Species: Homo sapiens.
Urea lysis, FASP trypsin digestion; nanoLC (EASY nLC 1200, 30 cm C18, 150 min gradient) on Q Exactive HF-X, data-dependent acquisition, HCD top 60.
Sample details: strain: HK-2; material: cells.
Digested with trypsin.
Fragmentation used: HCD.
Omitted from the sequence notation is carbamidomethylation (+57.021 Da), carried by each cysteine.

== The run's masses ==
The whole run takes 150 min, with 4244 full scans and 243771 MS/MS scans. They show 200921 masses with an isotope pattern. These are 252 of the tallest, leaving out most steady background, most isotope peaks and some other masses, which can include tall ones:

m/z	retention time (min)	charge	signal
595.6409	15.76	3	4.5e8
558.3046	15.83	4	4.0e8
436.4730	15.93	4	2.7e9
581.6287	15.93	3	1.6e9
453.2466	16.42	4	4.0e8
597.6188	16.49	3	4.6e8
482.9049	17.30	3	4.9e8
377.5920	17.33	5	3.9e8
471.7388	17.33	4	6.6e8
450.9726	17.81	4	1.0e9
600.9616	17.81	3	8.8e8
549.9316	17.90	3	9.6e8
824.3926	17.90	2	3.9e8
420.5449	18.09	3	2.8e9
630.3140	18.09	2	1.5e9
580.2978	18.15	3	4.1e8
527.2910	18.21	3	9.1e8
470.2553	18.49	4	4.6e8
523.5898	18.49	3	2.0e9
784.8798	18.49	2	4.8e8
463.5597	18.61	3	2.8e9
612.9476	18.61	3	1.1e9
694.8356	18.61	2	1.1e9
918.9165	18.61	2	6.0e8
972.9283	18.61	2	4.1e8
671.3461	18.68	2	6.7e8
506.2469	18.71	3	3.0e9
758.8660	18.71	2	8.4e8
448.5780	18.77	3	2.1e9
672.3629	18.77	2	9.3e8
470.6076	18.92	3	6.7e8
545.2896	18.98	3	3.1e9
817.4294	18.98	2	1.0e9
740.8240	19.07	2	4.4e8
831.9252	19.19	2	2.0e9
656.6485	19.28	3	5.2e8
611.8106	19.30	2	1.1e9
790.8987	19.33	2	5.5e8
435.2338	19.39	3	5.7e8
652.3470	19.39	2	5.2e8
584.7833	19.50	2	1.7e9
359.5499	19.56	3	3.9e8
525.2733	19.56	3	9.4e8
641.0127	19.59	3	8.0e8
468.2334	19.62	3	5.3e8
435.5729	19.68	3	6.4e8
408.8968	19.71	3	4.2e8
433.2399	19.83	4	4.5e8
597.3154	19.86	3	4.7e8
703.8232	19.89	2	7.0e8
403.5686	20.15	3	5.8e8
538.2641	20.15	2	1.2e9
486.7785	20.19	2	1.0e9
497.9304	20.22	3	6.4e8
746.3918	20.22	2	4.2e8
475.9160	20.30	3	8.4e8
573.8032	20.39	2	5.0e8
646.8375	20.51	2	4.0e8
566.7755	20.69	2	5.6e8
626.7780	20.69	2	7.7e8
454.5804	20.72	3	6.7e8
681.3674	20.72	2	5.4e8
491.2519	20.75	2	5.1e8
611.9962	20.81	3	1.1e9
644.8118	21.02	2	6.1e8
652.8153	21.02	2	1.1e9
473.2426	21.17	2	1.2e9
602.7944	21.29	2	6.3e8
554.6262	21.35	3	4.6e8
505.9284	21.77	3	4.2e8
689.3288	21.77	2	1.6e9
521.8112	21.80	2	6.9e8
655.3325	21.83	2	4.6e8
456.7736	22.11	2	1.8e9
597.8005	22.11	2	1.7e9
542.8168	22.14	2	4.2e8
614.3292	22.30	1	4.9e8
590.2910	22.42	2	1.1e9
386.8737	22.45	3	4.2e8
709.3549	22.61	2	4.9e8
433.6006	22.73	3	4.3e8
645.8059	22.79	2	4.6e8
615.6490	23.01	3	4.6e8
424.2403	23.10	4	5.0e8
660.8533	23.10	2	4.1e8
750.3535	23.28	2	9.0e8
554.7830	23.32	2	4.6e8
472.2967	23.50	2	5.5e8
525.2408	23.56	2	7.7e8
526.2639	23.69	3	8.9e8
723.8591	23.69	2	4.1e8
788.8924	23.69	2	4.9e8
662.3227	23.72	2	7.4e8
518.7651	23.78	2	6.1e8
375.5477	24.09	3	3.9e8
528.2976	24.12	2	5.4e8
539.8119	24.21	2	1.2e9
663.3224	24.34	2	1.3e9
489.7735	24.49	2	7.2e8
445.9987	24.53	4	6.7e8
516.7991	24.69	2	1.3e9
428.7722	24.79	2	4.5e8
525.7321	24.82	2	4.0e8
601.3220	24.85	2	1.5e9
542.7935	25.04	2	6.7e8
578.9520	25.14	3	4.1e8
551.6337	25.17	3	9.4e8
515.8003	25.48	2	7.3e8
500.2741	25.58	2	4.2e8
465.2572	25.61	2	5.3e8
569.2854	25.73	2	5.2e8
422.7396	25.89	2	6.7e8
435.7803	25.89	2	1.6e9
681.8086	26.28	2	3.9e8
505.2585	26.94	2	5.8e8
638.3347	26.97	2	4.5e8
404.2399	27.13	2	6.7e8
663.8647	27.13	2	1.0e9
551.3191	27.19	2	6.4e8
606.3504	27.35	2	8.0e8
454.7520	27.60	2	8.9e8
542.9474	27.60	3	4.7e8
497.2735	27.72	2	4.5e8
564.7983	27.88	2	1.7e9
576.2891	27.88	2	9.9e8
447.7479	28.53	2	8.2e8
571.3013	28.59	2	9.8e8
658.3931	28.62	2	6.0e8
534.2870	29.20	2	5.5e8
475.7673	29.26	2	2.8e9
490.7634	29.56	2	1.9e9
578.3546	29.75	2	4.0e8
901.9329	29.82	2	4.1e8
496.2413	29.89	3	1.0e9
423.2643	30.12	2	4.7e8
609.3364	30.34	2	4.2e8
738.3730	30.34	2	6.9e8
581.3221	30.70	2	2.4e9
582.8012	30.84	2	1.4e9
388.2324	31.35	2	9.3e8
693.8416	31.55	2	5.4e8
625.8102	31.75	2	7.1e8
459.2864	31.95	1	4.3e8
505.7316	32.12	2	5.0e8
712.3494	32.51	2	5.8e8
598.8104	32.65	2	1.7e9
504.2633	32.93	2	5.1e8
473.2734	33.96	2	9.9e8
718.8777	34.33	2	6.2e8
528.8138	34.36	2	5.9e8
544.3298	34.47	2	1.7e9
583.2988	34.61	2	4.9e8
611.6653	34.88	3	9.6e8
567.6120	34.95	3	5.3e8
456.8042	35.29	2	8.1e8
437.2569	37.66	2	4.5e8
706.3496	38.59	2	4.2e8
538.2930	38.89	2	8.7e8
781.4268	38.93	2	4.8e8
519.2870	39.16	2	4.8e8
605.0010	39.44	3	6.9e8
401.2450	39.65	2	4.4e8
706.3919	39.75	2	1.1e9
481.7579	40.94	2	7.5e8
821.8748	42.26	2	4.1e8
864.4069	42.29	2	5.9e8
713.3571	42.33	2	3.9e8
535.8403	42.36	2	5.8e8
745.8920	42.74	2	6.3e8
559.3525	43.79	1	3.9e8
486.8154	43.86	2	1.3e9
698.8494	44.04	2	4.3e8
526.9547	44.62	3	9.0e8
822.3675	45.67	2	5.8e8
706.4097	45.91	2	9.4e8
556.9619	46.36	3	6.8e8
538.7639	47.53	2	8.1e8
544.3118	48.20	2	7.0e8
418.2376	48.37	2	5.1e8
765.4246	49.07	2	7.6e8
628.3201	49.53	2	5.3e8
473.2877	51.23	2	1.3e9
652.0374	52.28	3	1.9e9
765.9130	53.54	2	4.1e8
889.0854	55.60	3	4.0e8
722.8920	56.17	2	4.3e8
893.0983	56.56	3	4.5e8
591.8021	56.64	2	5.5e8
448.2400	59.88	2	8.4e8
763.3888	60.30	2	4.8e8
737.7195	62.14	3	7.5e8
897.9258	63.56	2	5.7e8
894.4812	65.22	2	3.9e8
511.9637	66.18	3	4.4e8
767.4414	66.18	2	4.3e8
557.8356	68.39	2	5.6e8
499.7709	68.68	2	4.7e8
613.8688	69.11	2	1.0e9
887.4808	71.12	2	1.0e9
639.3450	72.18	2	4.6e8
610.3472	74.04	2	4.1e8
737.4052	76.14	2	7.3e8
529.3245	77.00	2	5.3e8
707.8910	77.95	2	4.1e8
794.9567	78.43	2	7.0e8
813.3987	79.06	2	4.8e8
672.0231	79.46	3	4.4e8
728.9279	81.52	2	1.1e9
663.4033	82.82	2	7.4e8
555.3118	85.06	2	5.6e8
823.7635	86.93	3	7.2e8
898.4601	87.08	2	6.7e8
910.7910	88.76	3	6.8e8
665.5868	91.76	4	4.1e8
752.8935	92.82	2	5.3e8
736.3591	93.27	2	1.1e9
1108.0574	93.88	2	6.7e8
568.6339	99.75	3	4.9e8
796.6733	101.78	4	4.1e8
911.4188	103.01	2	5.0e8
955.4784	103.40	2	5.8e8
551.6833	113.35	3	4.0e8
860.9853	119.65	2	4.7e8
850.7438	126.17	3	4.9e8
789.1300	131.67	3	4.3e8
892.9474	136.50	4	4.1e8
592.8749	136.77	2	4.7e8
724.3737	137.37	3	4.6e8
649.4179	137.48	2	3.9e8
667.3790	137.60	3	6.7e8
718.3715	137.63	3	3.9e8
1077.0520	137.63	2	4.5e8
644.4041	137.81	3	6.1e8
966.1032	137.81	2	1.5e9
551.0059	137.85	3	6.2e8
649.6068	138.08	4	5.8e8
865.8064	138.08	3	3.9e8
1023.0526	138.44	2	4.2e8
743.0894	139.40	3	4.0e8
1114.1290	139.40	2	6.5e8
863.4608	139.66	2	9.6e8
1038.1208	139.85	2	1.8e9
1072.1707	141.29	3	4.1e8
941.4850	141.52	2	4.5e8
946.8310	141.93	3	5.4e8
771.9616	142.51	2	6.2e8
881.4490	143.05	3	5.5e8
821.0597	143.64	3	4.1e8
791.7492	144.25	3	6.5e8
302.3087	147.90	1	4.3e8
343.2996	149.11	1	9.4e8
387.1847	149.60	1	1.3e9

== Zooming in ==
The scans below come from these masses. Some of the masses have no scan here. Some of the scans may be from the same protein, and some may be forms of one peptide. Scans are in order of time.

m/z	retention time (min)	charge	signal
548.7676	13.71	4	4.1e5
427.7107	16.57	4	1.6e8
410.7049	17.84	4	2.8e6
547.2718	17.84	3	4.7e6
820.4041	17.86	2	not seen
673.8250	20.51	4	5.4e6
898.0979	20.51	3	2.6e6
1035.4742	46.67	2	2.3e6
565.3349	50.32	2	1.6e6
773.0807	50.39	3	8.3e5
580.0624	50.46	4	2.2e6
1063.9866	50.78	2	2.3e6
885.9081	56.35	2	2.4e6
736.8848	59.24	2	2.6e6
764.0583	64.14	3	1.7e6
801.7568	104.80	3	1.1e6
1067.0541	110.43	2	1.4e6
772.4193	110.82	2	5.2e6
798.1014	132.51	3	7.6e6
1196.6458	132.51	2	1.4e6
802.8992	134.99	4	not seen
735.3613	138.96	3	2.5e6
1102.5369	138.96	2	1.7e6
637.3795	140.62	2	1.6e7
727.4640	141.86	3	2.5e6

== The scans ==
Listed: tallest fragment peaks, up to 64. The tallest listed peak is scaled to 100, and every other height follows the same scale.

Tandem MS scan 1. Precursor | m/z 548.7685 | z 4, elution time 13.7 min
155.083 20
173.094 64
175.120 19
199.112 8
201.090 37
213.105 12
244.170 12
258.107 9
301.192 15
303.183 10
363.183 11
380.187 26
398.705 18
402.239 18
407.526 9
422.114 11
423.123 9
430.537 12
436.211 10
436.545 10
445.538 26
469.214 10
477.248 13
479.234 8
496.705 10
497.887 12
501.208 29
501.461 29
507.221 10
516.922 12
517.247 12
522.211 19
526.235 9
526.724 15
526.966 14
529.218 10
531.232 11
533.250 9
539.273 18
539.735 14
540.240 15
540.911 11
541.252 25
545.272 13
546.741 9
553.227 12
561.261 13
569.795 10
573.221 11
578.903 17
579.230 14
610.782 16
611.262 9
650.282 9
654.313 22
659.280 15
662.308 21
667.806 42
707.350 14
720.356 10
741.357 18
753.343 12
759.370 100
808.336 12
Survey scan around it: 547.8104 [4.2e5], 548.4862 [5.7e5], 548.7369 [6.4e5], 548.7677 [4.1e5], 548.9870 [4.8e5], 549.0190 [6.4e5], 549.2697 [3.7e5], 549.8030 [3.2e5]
Labelled peaks: 175.120 is y1+ | 303.183 is y2+ | 561.261 is y4+ | 662.308 is y5+ | 759.370 is y6+ | 380.187 is y6++ | 753.343 is y12++ | 546.741 is b9++ | 610.782 is b10++ | 407.526 is b10+++ | 667.806 is b11++ | 445.538 is b11+++ | 741.357 is y6-H2O+ | 541.252 is b5-NH3+ | 469.214 is b8-H2O++ | 659.280 is b11-NH3++
Assignment: KQVDSEHMHQNVPTEEQR
Match confidence: high, 99%
Source protein: Transcriptional regulator ATRX (ATRX, P46100)

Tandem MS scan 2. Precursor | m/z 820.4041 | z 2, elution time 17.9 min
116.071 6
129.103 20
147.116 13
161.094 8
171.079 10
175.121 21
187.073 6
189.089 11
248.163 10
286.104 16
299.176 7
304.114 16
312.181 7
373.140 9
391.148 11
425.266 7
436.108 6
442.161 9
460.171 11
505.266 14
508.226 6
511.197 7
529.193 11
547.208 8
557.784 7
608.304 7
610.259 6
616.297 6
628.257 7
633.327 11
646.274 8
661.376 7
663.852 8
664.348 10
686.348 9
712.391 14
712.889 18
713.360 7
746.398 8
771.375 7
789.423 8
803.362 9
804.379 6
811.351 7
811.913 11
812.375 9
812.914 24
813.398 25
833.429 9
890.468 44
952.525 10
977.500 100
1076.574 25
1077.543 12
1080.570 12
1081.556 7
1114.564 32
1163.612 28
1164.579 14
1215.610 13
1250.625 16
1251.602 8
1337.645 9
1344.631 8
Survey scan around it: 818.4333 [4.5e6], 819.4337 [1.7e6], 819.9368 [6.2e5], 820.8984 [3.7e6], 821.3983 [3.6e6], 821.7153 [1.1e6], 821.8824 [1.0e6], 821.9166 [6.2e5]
Labelled peaks: 175.121 is y1+ | 312.181 is y2+ | 425.266 is y3+ | 952.525 is y7+ | 1080.570 is y8+
Assignment: GNECVQYQHVLHR
Match confidence: fairly high, 90%
Source protein: SS18-like protein 2 (SS18L2, Q9UHA2)

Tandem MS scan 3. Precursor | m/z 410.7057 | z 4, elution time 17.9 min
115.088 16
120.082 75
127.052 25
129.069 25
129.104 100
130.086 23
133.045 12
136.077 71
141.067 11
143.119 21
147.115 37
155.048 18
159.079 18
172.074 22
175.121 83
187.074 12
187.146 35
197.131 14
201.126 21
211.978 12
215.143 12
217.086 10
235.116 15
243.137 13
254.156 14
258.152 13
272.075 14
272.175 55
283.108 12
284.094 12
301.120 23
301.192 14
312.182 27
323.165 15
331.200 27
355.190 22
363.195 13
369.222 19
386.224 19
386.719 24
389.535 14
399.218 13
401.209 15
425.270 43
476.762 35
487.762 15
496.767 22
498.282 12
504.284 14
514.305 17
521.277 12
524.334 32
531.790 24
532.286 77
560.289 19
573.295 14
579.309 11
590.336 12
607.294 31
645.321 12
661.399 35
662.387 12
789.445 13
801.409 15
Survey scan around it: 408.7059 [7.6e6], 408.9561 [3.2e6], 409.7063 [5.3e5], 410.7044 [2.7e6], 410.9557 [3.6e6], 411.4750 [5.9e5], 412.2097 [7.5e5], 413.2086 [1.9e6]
Same neutral mass as scan 2, in a different charge state and at about the same time. The peaks in common include that scan's y1+, y2+ and y3+.
Labelled peaks: 175.121 is y1+ | 312.182 is y2+ | 425.270 is y3+ | 524.334 is y4+ | 661.399 is y5+ | 331.200 is y5++ | 789.445 is y6+ | 476.762 is y7++ | 590.336 is y9++ | 172.074 is b2+ | 301.120 is b3+ | 254.156 is y4-NH3++ | 386.719 is y6-NH3++ | 532.286 is y8-NH3++ | 155.048 is b2-NH3+ | 283.108 is b3-H2O+ | 284.094 is b3-NH3+ | 133.045 is immonium C(cam) | 136.077 is immonium Y
Assignment: GNECVQYQHVLHR
Match confidence: high, 99%
Source protein: SS18-like protein 2 (SS18L2, Q9UHA2)

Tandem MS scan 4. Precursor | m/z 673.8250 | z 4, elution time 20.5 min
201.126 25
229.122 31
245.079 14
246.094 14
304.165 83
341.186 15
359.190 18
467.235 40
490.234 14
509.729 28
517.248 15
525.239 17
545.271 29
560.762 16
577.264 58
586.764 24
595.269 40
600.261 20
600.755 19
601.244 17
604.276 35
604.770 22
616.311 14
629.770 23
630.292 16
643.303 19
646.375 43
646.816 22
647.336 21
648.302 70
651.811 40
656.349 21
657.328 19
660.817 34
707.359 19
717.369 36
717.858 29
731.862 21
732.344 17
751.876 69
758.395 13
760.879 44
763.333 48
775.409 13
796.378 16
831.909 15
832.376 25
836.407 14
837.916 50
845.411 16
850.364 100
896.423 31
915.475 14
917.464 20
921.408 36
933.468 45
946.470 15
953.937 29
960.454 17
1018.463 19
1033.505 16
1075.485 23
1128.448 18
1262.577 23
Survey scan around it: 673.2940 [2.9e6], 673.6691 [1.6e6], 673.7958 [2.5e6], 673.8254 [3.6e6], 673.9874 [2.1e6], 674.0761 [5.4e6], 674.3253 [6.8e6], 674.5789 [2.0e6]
Labelled peaks: 304.165 is y2+ | 490.234 is y4+ | 577.264 is y5+ | 648.302 is y6+ | 763.333 is y7+ | 850.364 is y8+ | 921.408 is y9+ | 1018.463 is y10+ | 509.729 is y10++ | 1075.485 is y11+ | 586.764 is y12++ | 246.094 is b2+ | 896.423 is b8+ | 517.248 is b9++ | 560.762 is b10++ | 604.276 is b11++ | 660.817 is b12++ | 717.369 is b13++ | 760.879 is b14++ | 837.916 is b16++ | 630.292 is y6-H2O+ | 595.269 is b11-H2O++ | 651.811 is b12-H2O++ | 751.876 is b14-H2O++ | 201.126 is internal SI | 245.079 is internal DE | 525.239 is internal PGPASD
Assignment: NMLHQSNAHSSILSPGPASDASADER
Match confidence: high, 99%
Source protein: Amphoterin-induced protein 2 (AMIGO2, Q86SJ2)

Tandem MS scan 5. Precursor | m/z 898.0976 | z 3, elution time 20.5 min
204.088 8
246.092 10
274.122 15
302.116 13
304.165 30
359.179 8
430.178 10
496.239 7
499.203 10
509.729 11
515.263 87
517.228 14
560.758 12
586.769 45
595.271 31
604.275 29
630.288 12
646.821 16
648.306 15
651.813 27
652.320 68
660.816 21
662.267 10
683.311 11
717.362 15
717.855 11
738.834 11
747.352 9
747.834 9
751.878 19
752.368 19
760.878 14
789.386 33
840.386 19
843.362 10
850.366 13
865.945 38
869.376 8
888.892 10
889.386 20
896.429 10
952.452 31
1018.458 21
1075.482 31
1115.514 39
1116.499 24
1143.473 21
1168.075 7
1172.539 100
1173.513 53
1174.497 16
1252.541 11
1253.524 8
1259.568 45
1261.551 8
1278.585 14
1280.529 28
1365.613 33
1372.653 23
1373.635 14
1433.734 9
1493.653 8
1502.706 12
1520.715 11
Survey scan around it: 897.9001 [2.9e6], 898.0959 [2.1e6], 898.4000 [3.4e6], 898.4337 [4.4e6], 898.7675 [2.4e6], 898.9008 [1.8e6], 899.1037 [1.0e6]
Same neutral mass as scan 4, in a different charge state and at about the same time. The peaks in common include scan 4's b14++, y2+, y6+, y8+, y10+, y10++, y11+ and y12++.
Labelled peaks: 304.165 is y2+ | 648.306 is y6+ | 850.366 is y8+ | 1018.458 is y10+ | 509.729 is y10++ | 1075.482 is y11+ | 1172.539 is y12+ | 586.769 is y12++ | 1259.568 is y13+ | 630.288 is y13++ | 1372.653 is y14+ | 246.092 is b2+ | 359.179 is b3+ | 496.239 is b4+ | 560.758 is b10++ | 604.275 is b11++ | 660.816 is b12++ | 717.362 is b13++ | 760.878 is b14++ | 595.271 is b11-H2O++ | 651.813 is b12-H2O++ | 751.878 is b14-H2O++ | 752.368 is b14-NH3++
Assignment: NMLHQSNAHSSILSPGPASDASADER
Match confidence: high, 99%
Source protein: Amphoterin-induced protein 2 (AMIGO2, Q86SJ2)
Apparently also in the isolation window: DWQSYYYHHPQDR [z=2] - 302.116 is b2+ | 430.178 is b3+ | 515.263 is y4+ | 652.320 is y5+ | 789.386 is y6+ | 952.452 is y7+ | 1115.514 is y8+ | 1143.473 is b8+ | 1278.585 is y9+ | 1280.529 is b9+ | 1365.613 is y10+

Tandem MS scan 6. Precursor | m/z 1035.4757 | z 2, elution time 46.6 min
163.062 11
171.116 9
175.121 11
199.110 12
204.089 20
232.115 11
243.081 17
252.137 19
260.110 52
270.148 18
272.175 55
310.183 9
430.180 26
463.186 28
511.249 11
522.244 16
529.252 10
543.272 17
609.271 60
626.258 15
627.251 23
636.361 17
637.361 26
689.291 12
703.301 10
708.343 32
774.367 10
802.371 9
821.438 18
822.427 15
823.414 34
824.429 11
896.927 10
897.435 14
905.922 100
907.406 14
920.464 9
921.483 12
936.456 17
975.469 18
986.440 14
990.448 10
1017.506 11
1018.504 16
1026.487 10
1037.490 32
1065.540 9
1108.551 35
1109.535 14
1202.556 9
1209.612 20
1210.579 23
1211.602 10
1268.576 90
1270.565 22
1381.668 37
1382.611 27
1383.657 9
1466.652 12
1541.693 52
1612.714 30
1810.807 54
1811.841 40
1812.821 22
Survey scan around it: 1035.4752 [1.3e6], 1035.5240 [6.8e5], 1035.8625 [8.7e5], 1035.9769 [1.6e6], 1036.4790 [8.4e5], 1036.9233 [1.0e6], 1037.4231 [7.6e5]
Labelled peaks: 522.244 is y4+ | 609.271 is y5+ | 708.343 is y6+ | 821.438 is y7+ | 936.456 is y8+ | 1037.490 is y9+ | 1108.551 is y10+ | 1268.576 is y11+ | 1381.668 is y12+ | 1541.693 is y13+ | 1612.714 is y14+ | 1810.807 is y16+ | 905.922 is y16++ | 260.110 is b2+ | 529.252 is b5+ | 689.291 is b6+ | 802.371 is b7+ | 896.927 is y16-H2O++ | 511.249 is b5-H2O+ | 232.115 is a2+ | 1026.487 is precursor-H2O++ | 171.116 is internal PT-CO | 199.110 is internal PT | 252.137 is internal PTA-H2O | 270.148 is internal PTA | 430.180 is internal CPTA | 703.301 is internal PTACIC | 897.435 is y16-H2O++ 13C
Assignment: VCPTACICATDIVSCTNK
Match confidence: high, 99%
Source protein: Amphoterin-induced protein 2 (AMIGO2, Q86SJ2)

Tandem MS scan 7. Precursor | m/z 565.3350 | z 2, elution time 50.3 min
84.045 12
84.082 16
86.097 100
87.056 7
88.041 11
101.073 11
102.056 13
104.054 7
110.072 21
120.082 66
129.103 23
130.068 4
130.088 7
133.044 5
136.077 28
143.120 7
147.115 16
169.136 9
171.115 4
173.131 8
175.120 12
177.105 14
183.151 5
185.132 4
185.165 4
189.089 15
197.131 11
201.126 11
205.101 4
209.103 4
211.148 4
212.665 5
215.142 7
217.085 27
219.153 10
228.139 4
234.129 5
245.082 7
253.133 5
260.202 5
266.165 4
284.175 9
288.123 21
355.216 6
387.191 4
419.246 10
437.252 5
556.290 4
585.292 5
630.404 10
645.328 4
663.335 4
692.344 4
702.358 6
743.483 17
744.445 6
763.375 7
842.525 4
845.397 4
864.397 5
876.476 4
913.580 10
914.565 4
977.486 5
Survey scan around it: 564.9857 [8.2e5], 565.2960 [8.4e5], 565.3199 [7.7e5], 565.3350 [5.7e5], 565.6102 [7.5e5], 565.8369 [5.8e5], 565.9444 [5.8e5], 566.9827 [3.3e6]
Labelled peaks: 147.115 is y1+ | 260.202 is y2+ | 743.483 is y7+ | 913.580 is y9+ | 217.085 is b2+ | 288.123 is b3+ | 387.191 is b4+ | 129.103 is y1-H2O+ | 130.088 is y1-NH3+ | 189.089 is a2+ | 84.045 is immonium E-H2O | 84.082 is immonium K-NH3 | 86.097 is immonium L/I | 102.056 is immonium E
Assignment: SEAVIAEGILK
Match confidence: high, 99%
Source protein: Amphoterin-induced protein 2 (AMIGO2, Q86SJ2)

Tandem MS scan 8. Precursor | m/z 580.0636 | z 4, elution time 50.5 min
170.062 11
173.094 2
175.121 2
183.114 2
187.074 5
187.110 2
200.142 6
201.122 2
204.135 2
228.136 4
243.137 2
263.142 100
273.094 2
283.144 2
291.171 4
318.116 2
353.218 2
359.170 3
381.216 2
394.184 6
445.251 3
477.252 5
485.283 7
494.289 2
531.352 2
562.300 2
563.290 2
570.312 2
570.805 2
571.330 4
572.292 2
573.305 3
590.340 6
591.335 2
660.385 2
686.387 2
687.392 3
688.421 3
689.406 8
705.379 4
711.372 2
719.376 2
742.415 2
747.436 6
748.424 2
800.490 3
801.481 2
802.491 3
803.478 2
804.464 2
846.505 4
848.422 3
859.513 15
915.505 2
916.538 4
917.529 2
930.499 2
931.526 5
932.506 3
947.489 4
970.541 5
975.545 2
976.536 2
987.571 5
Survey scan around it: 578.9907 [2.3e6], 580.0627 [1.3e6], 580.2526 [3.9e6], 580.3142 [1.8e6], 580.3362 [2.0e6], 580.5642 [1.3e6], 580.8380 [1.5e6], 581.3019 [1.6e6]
Labelled peaks: 531.352 is y5+ | 660.385 is y6+ | 747.436 is y7+ | 846.505 is y8+ | 975.545 is y9+ | 201.122 is y4-NH3++
Assignment: WQEGLKDDEKLEVSELATVK
Match confidence: fairly high, 90%
Source protein: Transcriptional regulator ATRX (ATRX, P46100)

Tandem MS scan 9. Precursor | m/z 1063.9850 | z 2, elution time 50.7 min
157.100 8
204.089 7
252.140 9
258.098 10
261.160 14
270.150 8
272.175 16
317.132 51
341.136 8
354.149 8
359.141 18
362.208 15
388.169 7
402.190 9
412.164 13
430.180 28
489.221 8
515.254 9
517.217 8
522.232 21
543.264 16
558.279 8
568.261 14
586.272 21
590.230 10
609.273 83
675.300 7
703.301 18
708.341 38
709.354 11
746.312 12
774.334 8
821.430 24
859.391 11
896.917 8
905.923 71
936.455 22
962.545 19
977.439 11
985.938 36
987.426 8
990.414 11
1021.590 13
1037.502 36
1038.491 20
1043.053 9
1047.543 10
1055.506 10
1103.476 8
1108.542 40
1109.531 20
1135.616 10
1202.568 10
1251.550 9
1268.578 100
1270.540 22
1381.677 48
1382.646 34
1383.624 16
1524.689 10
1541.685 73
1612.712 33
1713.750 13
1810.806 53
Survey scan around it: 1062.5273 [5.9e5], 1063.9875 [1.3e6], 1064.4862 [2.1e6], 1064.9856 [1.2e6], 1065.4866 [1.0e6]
Against scan 6, this peptide measures about 57.02 Da heavier. The peaks in common include that scan's y8+, y9+, y10+, y11+, y12+, y13+, y14+ and y16++. Moved by the same mass: that scan's b2+ to 317.132 (b3+ here), b5+ to 586.272 (b6+ here), b6+ to 746.312 (b7+ here), b7+ to 859.391 (b8+ here).
Labelled peaks: 261.160 is y2+ | 362.208 is y3+ | 522.232 is y4+ | 609.273 is y5+ | 708.341 is y6+ | 821.430 is y7+ | 936.455 is y8+ | 1037.502 is y9+ | 1108.542 is y10+ | 1268.578 is y11+ | 1381.677 is y12+ | 1541.685 is y13+ | 1612.712 is y14+ | 905.923 is y16++ | 985.938 is y17++ | 157.100 is b2+ | 317.132 is b3+ | 586.272 is b6+ | 746.312 is b7+ | 859.391 is b8+ | 1251.550 is y11-NH3+ | 896.917 is y16-H2O++ | 568.261 is b6-H2O+ | 558.279 is a6+ | 270.150 is internal PTA | 359.141 is internal CPT | 430.180 is internal CPTA | 543.264 is internal PTACI | 703.301 is internal PTACIC
Assignment: GVCPTACICATDIVSCTNK
Match confidence: high, 99%
Source protein: Amphoterin-induced protein 2 (AMIGO2, Q86SJ2)

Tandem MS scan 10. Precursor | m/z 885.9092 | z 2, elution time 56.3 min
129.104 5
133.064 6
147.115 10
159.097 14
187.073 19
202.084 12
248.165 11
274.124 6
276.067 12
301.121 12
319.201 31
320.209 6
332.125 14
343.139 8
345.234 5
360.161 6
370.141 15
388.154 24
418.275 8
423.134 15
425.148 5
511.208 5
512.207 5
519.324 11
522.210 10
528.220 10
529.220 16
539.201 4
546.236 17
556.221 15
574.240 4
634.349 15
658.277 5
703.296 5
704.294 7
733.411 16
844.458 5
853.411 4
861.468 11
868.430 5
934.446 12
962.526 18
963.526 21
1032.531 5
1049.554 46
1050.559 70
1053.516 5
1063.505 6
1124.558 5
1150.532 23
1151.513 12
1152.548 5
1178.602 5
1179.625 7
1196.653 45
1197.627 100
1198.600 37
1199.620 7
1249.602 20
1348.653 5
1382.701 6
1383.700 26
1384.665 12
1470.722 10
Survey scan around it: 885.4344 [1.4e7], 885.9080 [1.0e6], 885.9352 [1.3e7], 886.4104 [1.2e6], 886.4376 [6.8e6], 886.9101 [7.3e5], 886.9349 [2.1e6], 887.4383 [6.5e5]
Labelled peaks: 934.446 is y9+ | 1063.505 is y10+ | 1150.532 is y11+ | 1249.602 is y12+ | 1348.653 is y13+ | 276.067 is b2+ | 423.134 is b3+ | 522.210 is b4+
Assignment: DCFVVSEGANTMDIGR
Match confidence: fairly high, 90%
Source protein: 2-hydroxyacyl-CoA lyase 1 (HACL1, Q9UJ83)
Apparently also in the isolation window: GENSWFSTQVDTVATK [z=2] - 147.115 is y1+ | 187.073 is b2+ | 319.201 is y3+ | 733.411 is y7+ | 861.468 is y8+ | 962.526 is y9+ | 1049.554 is y10+ | 1382.701 is y12+

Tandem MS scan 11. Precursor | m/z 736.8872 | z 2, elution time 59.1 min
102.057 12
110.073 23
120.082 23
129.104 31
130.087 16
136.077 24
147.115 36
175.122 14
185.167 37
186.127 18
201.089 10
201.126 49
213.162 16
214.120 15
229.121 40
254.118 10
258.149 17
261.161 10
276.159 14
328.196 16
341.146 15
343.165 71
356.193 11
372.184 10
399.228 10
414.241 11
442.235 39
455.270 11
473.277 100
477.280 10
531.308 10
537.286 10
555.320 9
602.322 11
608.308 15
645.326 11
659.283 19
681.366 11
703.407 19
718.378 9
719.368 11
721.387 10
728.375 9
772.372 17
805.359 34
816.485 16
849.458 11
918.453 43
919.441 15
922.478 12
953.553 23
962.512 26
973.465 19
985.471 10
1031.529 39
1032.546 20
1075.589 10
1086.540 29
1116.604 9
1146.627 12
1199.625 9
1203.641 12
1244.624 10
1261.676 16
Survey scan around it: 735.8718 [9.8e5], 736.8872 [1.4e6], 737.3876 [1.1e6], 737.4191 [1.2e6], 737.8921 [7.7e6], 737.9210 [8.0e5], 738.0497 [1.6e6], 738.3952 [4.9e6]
Labelled peaks: 147.115 is y1+ | 473.277 is y5+ | 645.326 is y7+ | 805.359 is y8+ | 918.453 is y9+ | 1031.529 is y10+ | 229.121 is b2+ | 343.165 is b3+ | 442.235 is b4+ | 555.320 is b5+ | 129.104 is y1-H2O+ | 130.087 is y1-NH3+ | 455.270 is y5-H2O+ | 201.126 is a2+ | 414.241 is a4+ | 728.375 is precursor-NH3++ | 185.167 is internal VL-CO | 186.127 is internal NV-CO | 213.162 is internal VL | 214.120 is internal NV
Assignment: DINVLLCGDPGTAK
Match confidence: high, 99%
Source protein: DNA replication licensing factor MCM2 (MCM2, P49736)

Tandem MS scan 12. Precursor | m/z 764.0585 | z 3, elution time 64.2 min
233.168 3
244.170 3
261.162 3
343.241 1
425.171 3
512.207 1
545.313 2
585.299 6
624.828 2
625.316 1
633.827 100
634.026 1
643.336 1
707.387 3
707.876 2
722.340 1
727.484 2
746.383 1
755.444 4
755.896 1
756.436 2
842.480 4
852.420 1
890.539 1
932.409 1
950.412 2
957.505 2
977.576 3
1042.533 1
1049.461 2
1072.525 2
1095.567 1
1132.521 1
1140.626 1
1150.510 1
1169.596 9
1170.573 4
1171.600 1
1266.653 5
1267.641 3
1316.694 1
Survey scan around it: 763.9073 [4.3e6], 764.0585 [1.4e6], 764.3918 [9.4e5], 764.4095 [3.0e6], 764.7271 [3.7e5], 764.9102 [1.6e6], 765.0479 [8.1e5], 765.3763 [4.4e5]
Labelled peaks: 244.170 is y2+ | 343.241 is y3+ | 727.484 is y7+ | 890.539 is y8+ | 977.576 is y9+ | 1140.626 is y10+ | 950.412 is b9+ | 1049.461 is b10+ | 1150.510 is b11+ | 1072.525 is b20++ | 1132.521 is b11-H2O+
Assignment: KLDDSCSGSVTYSYSALIVPK
Match confidence: fairly high, 90%
Source protein: Transcriptional regulator ATRX (ATRX, P46100)
Apparently also in the isolation window: LFPPDDSPLPVSSR [z=2] - 261.162 is b2+ | 545.313 is y5+ | 755.444 is y7+ | 842.480 is y8+ | 957.505 is y9+ | 1169.596 is y11+

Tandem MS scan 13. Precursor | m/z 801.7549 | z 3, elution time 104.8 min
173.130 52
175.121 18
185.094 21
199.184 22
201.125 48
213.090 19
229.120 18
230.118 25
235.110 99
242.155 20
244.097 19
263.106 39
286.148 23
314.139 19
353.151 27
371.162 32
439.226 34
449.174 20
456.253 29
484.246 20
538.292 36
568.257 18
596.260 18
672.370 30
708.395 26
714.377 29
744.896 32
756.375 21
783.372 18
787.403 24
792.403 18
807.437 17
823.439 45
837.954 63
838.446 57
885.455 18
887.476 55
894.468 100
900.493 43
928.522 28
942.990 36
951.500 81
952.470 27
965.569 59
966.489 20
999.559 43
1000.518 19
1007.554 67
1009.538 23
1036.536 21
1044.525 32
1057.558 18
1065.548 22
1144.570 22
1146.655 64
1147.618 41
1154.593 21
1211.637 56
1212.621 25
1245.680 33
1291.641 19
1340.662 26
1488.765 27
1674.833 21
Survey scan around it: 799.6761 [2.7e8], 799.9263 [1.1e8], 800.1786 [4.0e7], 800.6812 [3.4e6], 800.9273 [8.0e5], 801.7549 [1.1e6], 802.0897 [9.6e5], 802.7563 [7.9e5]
Labelled peaks: 672.370 is y6+ | 787.403 is y7+ | 900.493 is y8+ | 999.559 is y9+ | 1245.680 is y11+ | 1488.765 is y13+ | 744.896 is y13++ | 1674.833 is y14+ | 887.476 is y15++ | 951.500 is y16++ | 1036.536 is y18++ | 942.990 is y16-NH3++ | 213.090 is b2-H2O+ | 314.139 is b3-H2O+ | 371.162 is b4-H2O+ | 484.246 is b5-H2O+
Assignment: ETTGIQVWNEVFVIDRPNGTK
Match confidence: fairly high, 90%
Source protein: Atlastin-2 (ATL2, Q8NHH9)

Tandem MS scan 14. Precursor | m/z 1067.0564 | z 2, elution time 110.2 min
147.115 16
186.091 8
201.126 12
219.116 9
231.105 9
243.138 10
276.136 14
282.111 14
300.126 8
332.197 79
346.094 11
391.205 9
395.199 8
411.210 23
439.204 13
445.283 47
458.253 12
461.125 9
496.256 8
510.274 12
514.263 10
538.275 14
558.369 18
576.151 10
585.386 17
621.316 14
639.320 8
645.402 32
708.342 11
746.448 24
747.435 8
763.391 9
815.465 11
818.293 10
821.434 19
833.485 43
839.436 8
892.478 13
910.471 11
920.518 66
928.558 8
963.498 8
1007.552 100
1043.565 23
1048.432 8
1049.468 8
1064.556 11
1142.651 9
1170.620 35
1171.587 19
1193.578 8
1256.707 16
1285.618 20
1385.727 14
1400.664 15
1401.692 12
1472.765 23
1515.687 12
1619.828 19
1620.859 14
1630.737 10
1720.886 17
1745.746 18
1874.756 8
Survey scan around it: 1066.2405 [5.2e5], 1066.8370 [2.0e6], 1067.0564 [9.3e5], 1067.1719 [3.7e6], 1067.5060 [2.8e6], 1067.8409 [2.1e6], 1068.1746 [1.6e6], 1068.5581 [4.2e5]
Labelled peaks: 815.465 is y7+ | 928.558 is y8+ | 1043.565 is y9+ | 1142.651 is y10+ | 1256.707 is y11+ | 1385.727 is y12+ | 1472.765 is y13+ | 1619.828 is y14+ | 1720.886 is y15+ | 282.111 is b3-H2O+ | 395.199 is b4-H2O+
Assignment: DPSLTFSENVDLTEPIISR
Match confidence: fairly high, 90%
Source protein: DNA replication licensing factor MCM2 (MCM2, P49736)

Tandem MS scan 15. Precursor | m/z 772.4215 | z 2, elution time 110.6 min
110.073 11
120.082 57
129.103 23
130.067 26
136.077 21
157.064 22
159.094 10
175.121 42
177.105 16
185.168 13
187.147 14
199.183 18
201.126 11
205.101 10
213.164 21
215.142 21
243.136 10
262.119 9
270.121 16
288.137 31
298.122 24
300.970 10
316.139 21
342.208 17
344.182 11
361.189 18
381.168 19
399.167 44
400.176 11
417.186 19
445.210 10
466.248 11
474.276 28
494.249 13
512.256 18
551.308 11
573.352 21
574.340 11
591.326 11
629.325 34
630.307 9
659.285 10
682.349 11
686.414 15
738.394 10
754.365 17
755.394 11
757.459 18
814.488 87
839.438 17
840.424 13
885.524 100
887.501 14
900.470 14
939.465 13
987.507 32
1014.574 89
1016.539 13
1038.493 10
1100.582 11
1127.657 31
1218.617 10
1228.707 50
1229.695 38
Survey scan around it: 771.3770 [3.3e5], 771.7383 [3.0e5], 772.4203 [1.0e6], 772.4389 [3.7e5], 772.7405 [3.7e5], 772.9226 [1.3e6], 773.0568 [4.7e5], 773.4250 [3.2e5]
Labelled peaks: 175.121 is y1+ | 361.189 is y3+ | 474.276 is y4+ | 573.352 is y5+ | 686.414 is y6+ | 757.459 is y7+ | 814.488 is y8+ | 885.524 is y9+ | 1014.574 is y10+ | 1127.657 is y11+ | 1228.707 is y12+ | 316.139 is b2+ | 417.186 is b3+ | 298.122 is b2-H2O+ | 399.167 is b3-H2O+ | 512.256 is b4-H2O+ | 288.137 is a2+ | 185.168 is internal LV-CO | 187.147 is internal TL-CO | 213.164 is internal LV | 215.142 is internal TL | 243.136 is internal LE | 159.094 is immonium W
Assignment: EWTLEAGALVLADR
Match confidence: high, 99%
Source protein: DNA replication licensing factor MCM2 (MCM2, P49736)

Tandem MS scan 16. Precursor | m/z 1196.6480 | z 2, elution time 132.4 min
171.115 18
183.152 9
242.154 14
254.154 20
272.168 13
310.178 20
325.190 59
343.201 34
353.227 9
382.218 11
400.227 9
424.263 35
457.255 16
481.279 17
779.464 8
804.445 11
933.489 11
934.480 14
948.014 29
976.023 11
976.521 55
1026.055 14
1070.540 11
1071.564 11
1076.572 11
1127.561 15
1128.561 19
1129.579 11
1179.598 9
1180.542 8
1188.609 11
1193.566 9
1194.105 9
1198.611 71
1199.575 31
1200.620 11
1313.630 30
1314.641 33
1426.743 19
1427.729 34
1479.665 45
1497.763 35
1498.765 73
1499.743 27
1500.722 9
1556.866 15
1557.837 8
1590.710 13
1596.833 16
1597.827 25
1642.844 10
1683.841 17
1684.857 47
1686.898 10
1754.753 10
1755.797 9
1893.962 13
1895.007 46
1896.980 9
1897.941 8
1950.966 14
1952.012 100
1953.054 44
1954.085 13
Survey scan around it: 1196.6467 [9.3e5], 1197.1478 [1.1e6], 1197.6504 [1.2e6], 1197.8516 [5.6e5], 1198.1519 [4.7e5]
Labelled peaks: 310.178 is y2+ | 457.255 is y3+ | 804.445 is y6+ | 933.489 is y7+ | 1070.540 is y8+ | 1127.561 is y9+ | 1198.611 is y10+ | 1313.630 is y11+ | 1426.743 is y12+ | 1497.763 is y13+ | 1596.833 is y14+ | 1683.841 is y15+ | 1893.962 is y17+ | 1950.966 is y18+ | 976.023 is y18++ | 171.115 is b2+ | 242.154 is b3+ | 343.201 is b4+ | 325.190 is b4-H2O+ | 424.263 is b5-H2O+ | 481.279 is b6-H2O+ | 254.154 is internal VGP | 1128.561 is y9+ 13C | 1314.641 is y11+ 13C | 1597.827 is y14+ 13C
Assignment: AVATVGPISVAIDAGHESFLFYK
Match confidence: high, 99%
Source protein: Procathepsin L (CTSL, P07711)

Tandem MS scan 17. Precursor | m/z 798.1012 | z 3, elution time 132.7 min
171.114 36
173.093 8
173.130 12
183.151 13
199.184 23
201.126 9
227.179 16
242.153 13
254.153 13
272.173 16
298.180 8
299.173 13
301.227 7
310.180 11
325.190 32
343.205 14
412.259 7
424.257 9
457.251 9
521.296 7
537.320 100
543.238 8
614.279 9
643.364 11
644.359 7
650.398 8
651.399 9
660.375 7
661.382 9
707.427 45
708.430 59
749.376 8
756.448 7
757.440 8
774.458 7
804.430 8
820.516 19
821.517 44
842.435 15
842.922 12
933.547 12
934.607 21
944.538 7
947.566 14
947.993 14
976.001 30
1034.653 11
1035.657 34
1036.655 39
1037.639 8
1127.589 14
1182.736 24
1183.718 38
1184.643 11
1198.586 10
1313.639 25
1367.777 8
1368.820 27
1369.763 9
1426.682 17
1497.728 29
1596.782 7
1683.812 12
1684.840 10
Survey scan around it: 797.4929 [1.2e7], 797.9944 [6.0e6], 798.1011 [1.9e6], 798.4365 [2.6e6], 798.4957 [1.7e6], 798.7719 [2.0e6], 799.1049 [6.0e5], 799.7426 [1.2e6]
Same neutral mass as scan 16, at another charge and at about the same time. Recurring here: that scan's b2+, b3+, y2+, y3+, y6+, y10+, y11+ and y15+.
Labelled peaks: 310.180 is y2+ | 457.251 is y3+ | 804.430 is y6+ | 1198.586 is y10+ | 1313.639 is y11+ | 1426.682 is y12+ | 1497.728 is y13+ | 749.376 is y13++ | 1596.782 is y14+ | 1683.812 is y15+ | 842.435 is y15++ | 976.001 is y18++ | 171.114 is b2+ | 242.153 is b3+ | 325.190 is b4-H2O+ | 424.257 is b5-H2O+ | 254.153 is internal VGP
Assignment: AVATVGPISVAIDAGHESFLFYK
Match confidence: high, 99%
Source protein: Procathepsin L (CTSL, P07711)
Apparently also in the isolation window: LLGQFTLIGIPPAPR [z=2] - 272.173 is y2+ | 412.259 is b4+ | 537.320 is y5+ | 650.398 is y6+ | 660.375 is b6+ | 707.427 is y7+

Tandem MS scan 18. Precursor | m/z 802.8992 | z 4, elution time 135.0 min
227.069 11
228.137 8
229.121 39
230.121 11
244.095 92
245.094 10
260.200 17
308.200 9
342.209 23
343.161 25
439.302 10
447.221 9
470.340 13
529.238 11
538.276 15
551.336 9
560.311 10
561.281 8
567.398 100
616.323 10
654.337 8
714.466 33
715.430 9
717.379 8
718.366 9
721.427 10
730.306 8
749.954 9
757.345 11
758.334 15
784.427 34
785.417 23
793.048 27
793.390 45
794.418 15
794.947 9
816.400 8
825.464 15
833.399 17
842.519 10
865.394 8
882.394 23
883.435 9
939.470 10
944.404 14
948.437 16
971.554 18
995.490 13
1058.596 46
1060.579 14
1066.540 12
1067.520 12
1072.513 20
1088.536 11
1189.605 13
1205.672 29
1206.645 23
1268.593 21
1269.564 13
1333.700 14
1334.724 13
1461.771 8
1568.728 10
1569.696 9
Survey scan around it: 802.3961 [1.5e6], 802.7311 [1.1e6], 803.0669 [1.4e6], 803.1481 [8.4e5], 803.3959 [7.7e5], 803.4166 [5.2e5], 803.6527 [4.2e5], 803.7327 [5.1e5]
Labelled peaks: 1067.520 is y10+ | 1568.728 is y14+ | 833.399 is y15++ | 793.048 is y21+++ | 793.390 is y8-NH3+
Assignment: FQDATAVVPPMCLLPNSHYEQVMTAFGGK
Match confidence: low, 60%
Source protein: 2-hydroxyacyl-CoA lyase 1 (HACL1, Q9UJ83), if the peptide is right
Apparently also in the isolation window: DQVGEDNWQQFSEQFPPLLK [z=3] - 244.095 is b2+ | 343.161 is b3+ | 842.519 is y7+ | 971.554 is y8+ | 1461.771 is y12+

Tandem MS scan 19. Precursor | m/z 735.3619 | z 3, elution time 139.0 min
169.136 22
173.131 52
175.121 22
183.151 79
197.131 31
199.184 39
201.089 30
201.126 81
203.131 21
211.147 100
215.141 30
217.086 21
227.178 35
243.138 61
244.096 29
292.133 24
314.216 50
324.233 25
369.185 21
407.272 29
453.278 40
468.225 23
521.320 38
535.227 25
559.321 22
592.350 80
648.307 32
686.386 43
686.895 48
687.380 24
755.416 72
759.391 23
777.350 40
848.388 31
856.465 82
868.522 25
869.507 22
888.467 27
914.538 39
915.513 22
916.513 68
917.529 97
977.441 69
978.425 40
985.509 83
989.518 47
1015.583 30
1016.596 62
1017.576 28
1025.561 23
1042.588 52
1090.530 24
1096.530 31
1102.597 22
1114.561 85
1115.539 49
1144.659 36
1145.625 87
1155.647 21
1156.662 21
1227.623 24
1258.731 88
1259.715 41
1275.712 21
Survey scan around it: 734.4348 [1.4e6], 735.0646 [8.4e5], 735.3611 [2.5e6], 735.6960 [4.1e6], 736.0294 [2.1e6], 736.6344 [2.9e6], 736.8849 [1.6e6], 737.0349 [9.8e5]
Labelled peaks: 407.272 is y3+ | 521.320 is y4+ | 592.350 is y5+ | 755.416 is y6+ | 856.465 is y7+ | 985.509 is y8+ | 1114.561 is y9+ | 292.133 is b2+ | 535.227 is b4+ | 648.307 is b5+ | 777.350 is b6+ | 848.388 is b7+ | 977.441 is b8+
Assignment: YQDQLEAEIEETYANFIK
Match confidence: high, 99%
Source protein: Atlastin-2 (ATL2, Q8NHH9)

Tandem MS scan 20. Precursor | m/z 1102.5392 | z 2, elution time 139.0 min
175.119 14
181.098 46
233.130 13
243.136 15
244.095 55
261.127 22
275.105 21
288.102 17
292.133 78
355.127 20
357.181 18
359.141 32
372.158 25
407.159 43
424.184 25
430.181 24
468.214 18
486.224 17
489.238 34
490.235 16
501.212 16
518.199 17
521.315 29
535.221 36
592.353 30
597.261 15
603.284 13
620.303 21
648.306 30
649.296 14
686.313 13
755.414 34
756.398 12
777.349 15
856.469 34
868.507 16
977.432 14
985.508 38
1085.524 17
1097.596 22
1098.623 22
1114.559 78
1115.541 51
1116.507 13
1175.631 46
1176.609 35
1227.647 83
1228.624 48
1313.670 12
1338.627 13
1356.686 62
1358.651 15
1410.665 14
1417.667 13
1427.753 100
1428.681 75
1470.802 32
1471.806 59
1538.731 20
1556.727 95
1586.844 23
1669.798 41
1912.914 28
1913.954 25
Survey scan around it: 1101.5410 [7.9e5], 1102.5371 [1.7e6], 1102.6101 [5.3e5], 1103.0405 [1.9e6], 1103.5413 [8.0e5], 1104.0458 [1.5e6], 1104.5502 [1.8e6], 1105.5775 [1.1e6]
Same neutral mass as scan 19, at another charge and at about the same time. Shared peaks include scan 19's b6+, b8+, y4+, y5+, y6+, y7+, y8+ and y9+.
Labelled peaks: 521.315 is y4+ | 592.353 is y5+ | 755.414 is y6+ | 856.469 is y7+ | 985.508 is y8+ | 1114.559 is y9+ | 1227.647 is y10+ | 1356.686 is y11+ | 1912.914 is y16+ | 292.133 is b2+ | 407.159 is b3+ | 535.221 is b4+ | 648.306 is b5+ | 777.349 is b6+ | 977.432 is b8+ | 1538.731 is y13-H2O+ | 275.105 is b2-NH3+ | 518.199 is b4-NH3+ | 357.181 is internal DQL | 372.158 is internal QDQ | 486.224 is internal DQLE
Assignment: YQDQLEAEIEETYANFIK
Match confidence: high, 99%
Source protein: Atlastin-2 (ATL2, Q8NHH9)

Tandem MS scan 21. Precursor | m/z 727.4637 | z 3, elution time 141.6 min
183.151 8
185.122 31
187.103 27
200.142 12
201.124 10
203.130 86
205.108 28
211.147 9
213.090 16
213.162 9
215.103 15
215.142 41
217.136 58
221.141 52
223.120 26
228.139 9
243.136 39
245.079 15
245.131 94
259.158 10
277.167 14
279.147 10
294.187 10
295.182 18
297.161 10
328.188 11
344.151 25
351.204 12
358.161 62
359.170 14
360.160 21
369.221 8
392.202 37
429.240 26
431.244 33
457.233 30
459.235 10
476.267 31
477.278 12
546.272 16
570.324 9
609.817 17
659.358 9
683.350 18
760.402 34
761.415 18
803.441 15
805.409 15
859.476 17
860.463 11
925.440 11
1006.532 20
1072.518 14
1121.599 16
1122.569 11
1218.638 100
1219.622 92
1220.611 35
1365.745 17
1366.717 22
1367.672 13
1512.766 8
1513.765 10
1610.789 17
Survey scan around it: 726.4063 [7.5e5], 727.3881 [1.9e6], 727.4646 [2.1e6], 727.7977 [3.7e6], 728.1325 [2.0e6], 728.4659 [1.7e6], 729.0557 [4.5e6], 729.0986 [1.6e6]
Labelled peaks: 211.147 is b2+ | 183.151 is a2+
Assignment: LPLPSFLLLPFQRITRLR
Match confidence: low, 60%
Source protein: Rho guanine nucleotide exchange factor 15 (ARHGEF15, O94989), if the peptide is right
Apparently also in the isolation window: IEDVLPFFPDFVTIDHFK [z=3] - 243.136 is b2+ | 358.161 is b3+ | 457.233 is b4+ | 760.402 is y6+ | 1006.532 is y8+

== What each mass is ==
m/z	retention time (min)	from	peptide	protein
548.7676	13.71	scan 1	KQVDSEHMHQNVPTEEQR	ATRX
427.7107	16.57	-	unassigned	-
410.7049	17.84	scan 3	GNECVQYQHVLHR	SS18L2
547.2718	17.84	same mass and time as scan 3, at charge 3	GNECVQYQHVLHR	SS18L2
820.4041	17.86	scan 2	GNECVQYQHVLHR	SS18L2
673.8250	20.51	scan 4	NMLHQSNAHSSILSPGPASDASADER	AMIGO2
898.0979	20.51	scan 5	NMLHQSNAHSSILSPGPASDASADER	AMIGO2
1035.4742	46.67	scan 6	VCPTACICATDIVSCTNK	AMIGO2
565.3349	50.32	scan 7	SEAVIAEGILK	AMIGO2
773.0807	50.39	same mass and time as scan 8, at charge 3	WQEGLKDDEKLEVSELATVK	ATRX
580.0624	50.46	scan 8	WQEGLKDDEKLEVSELATVK	ATRX
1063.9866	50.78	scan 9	GVCPTACICATDIVSCTNK	AMIGO2
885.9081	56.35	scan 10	DCFVVSEGANTMDIGR	HACL1
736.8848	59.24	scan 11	DINVLLCGDPGTAK	MCM2
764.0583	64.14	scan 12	KLDDSCSGSVTYSYSALIVPK	ATRX
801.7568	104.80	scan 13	ETTGIQVWNEVFVIDRPNGTK	ATL2
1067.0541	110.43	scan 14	DPSLTFSENVDLTEPIISR	MCM2
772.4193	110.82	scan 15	EWTLEAGALVLADR	MCM2
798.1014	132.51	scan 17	AVATVGPISVAIDAGHESFLFYK	CTSL
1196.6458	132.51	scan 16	AVATVGPISVAIDAGHESFLFYK	CTSL
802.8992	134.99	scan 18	FQDATAVVPPMCLLPNSHYEQVMTAFGGK (uncertain)	HACL1, if the peptide is right
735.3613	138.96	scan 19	YQDQLEAEIEETYANFIK	ATL2
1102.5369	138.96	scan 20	YQDQLEAEIEETYANFIK	ATL2
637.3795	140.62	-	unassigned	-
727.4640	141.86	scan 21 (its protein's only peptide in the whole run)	LPLPSFLLLPFQRITRLR (uncertain)	ARHGEF15, if the peptide is right (rests on one peptide)

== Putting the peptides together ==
- Scans 1, 8 and 12: 3 peptides of Transcriptional regulator ATRX (ATRX, P46100). These scans cover residues 330-350, 467-484 and 1641-1660 of its 2492 residues.
- Scans 4, 5, 6, 7 and 9: 4 peptides of Amphoterin-induced protein 2 (AMIGO2, Q86SJ2). These scans cover residues 39-57, 433-458 and 488-498 of its 522 residues.
- Scans 11, 14 and 15: 3 peptides of DNA replication licensing factor MCM2 (MCM2, P49736). These scans cover residues 516-529, 568-581 and 638-656 of its 904 residues.
- Scans 13, 19 and 20: 2 peptides of Atlastin-2 (ATL2, Q8NHH9). These scans cover residues 146-166 and 444-461 of its 583 residues.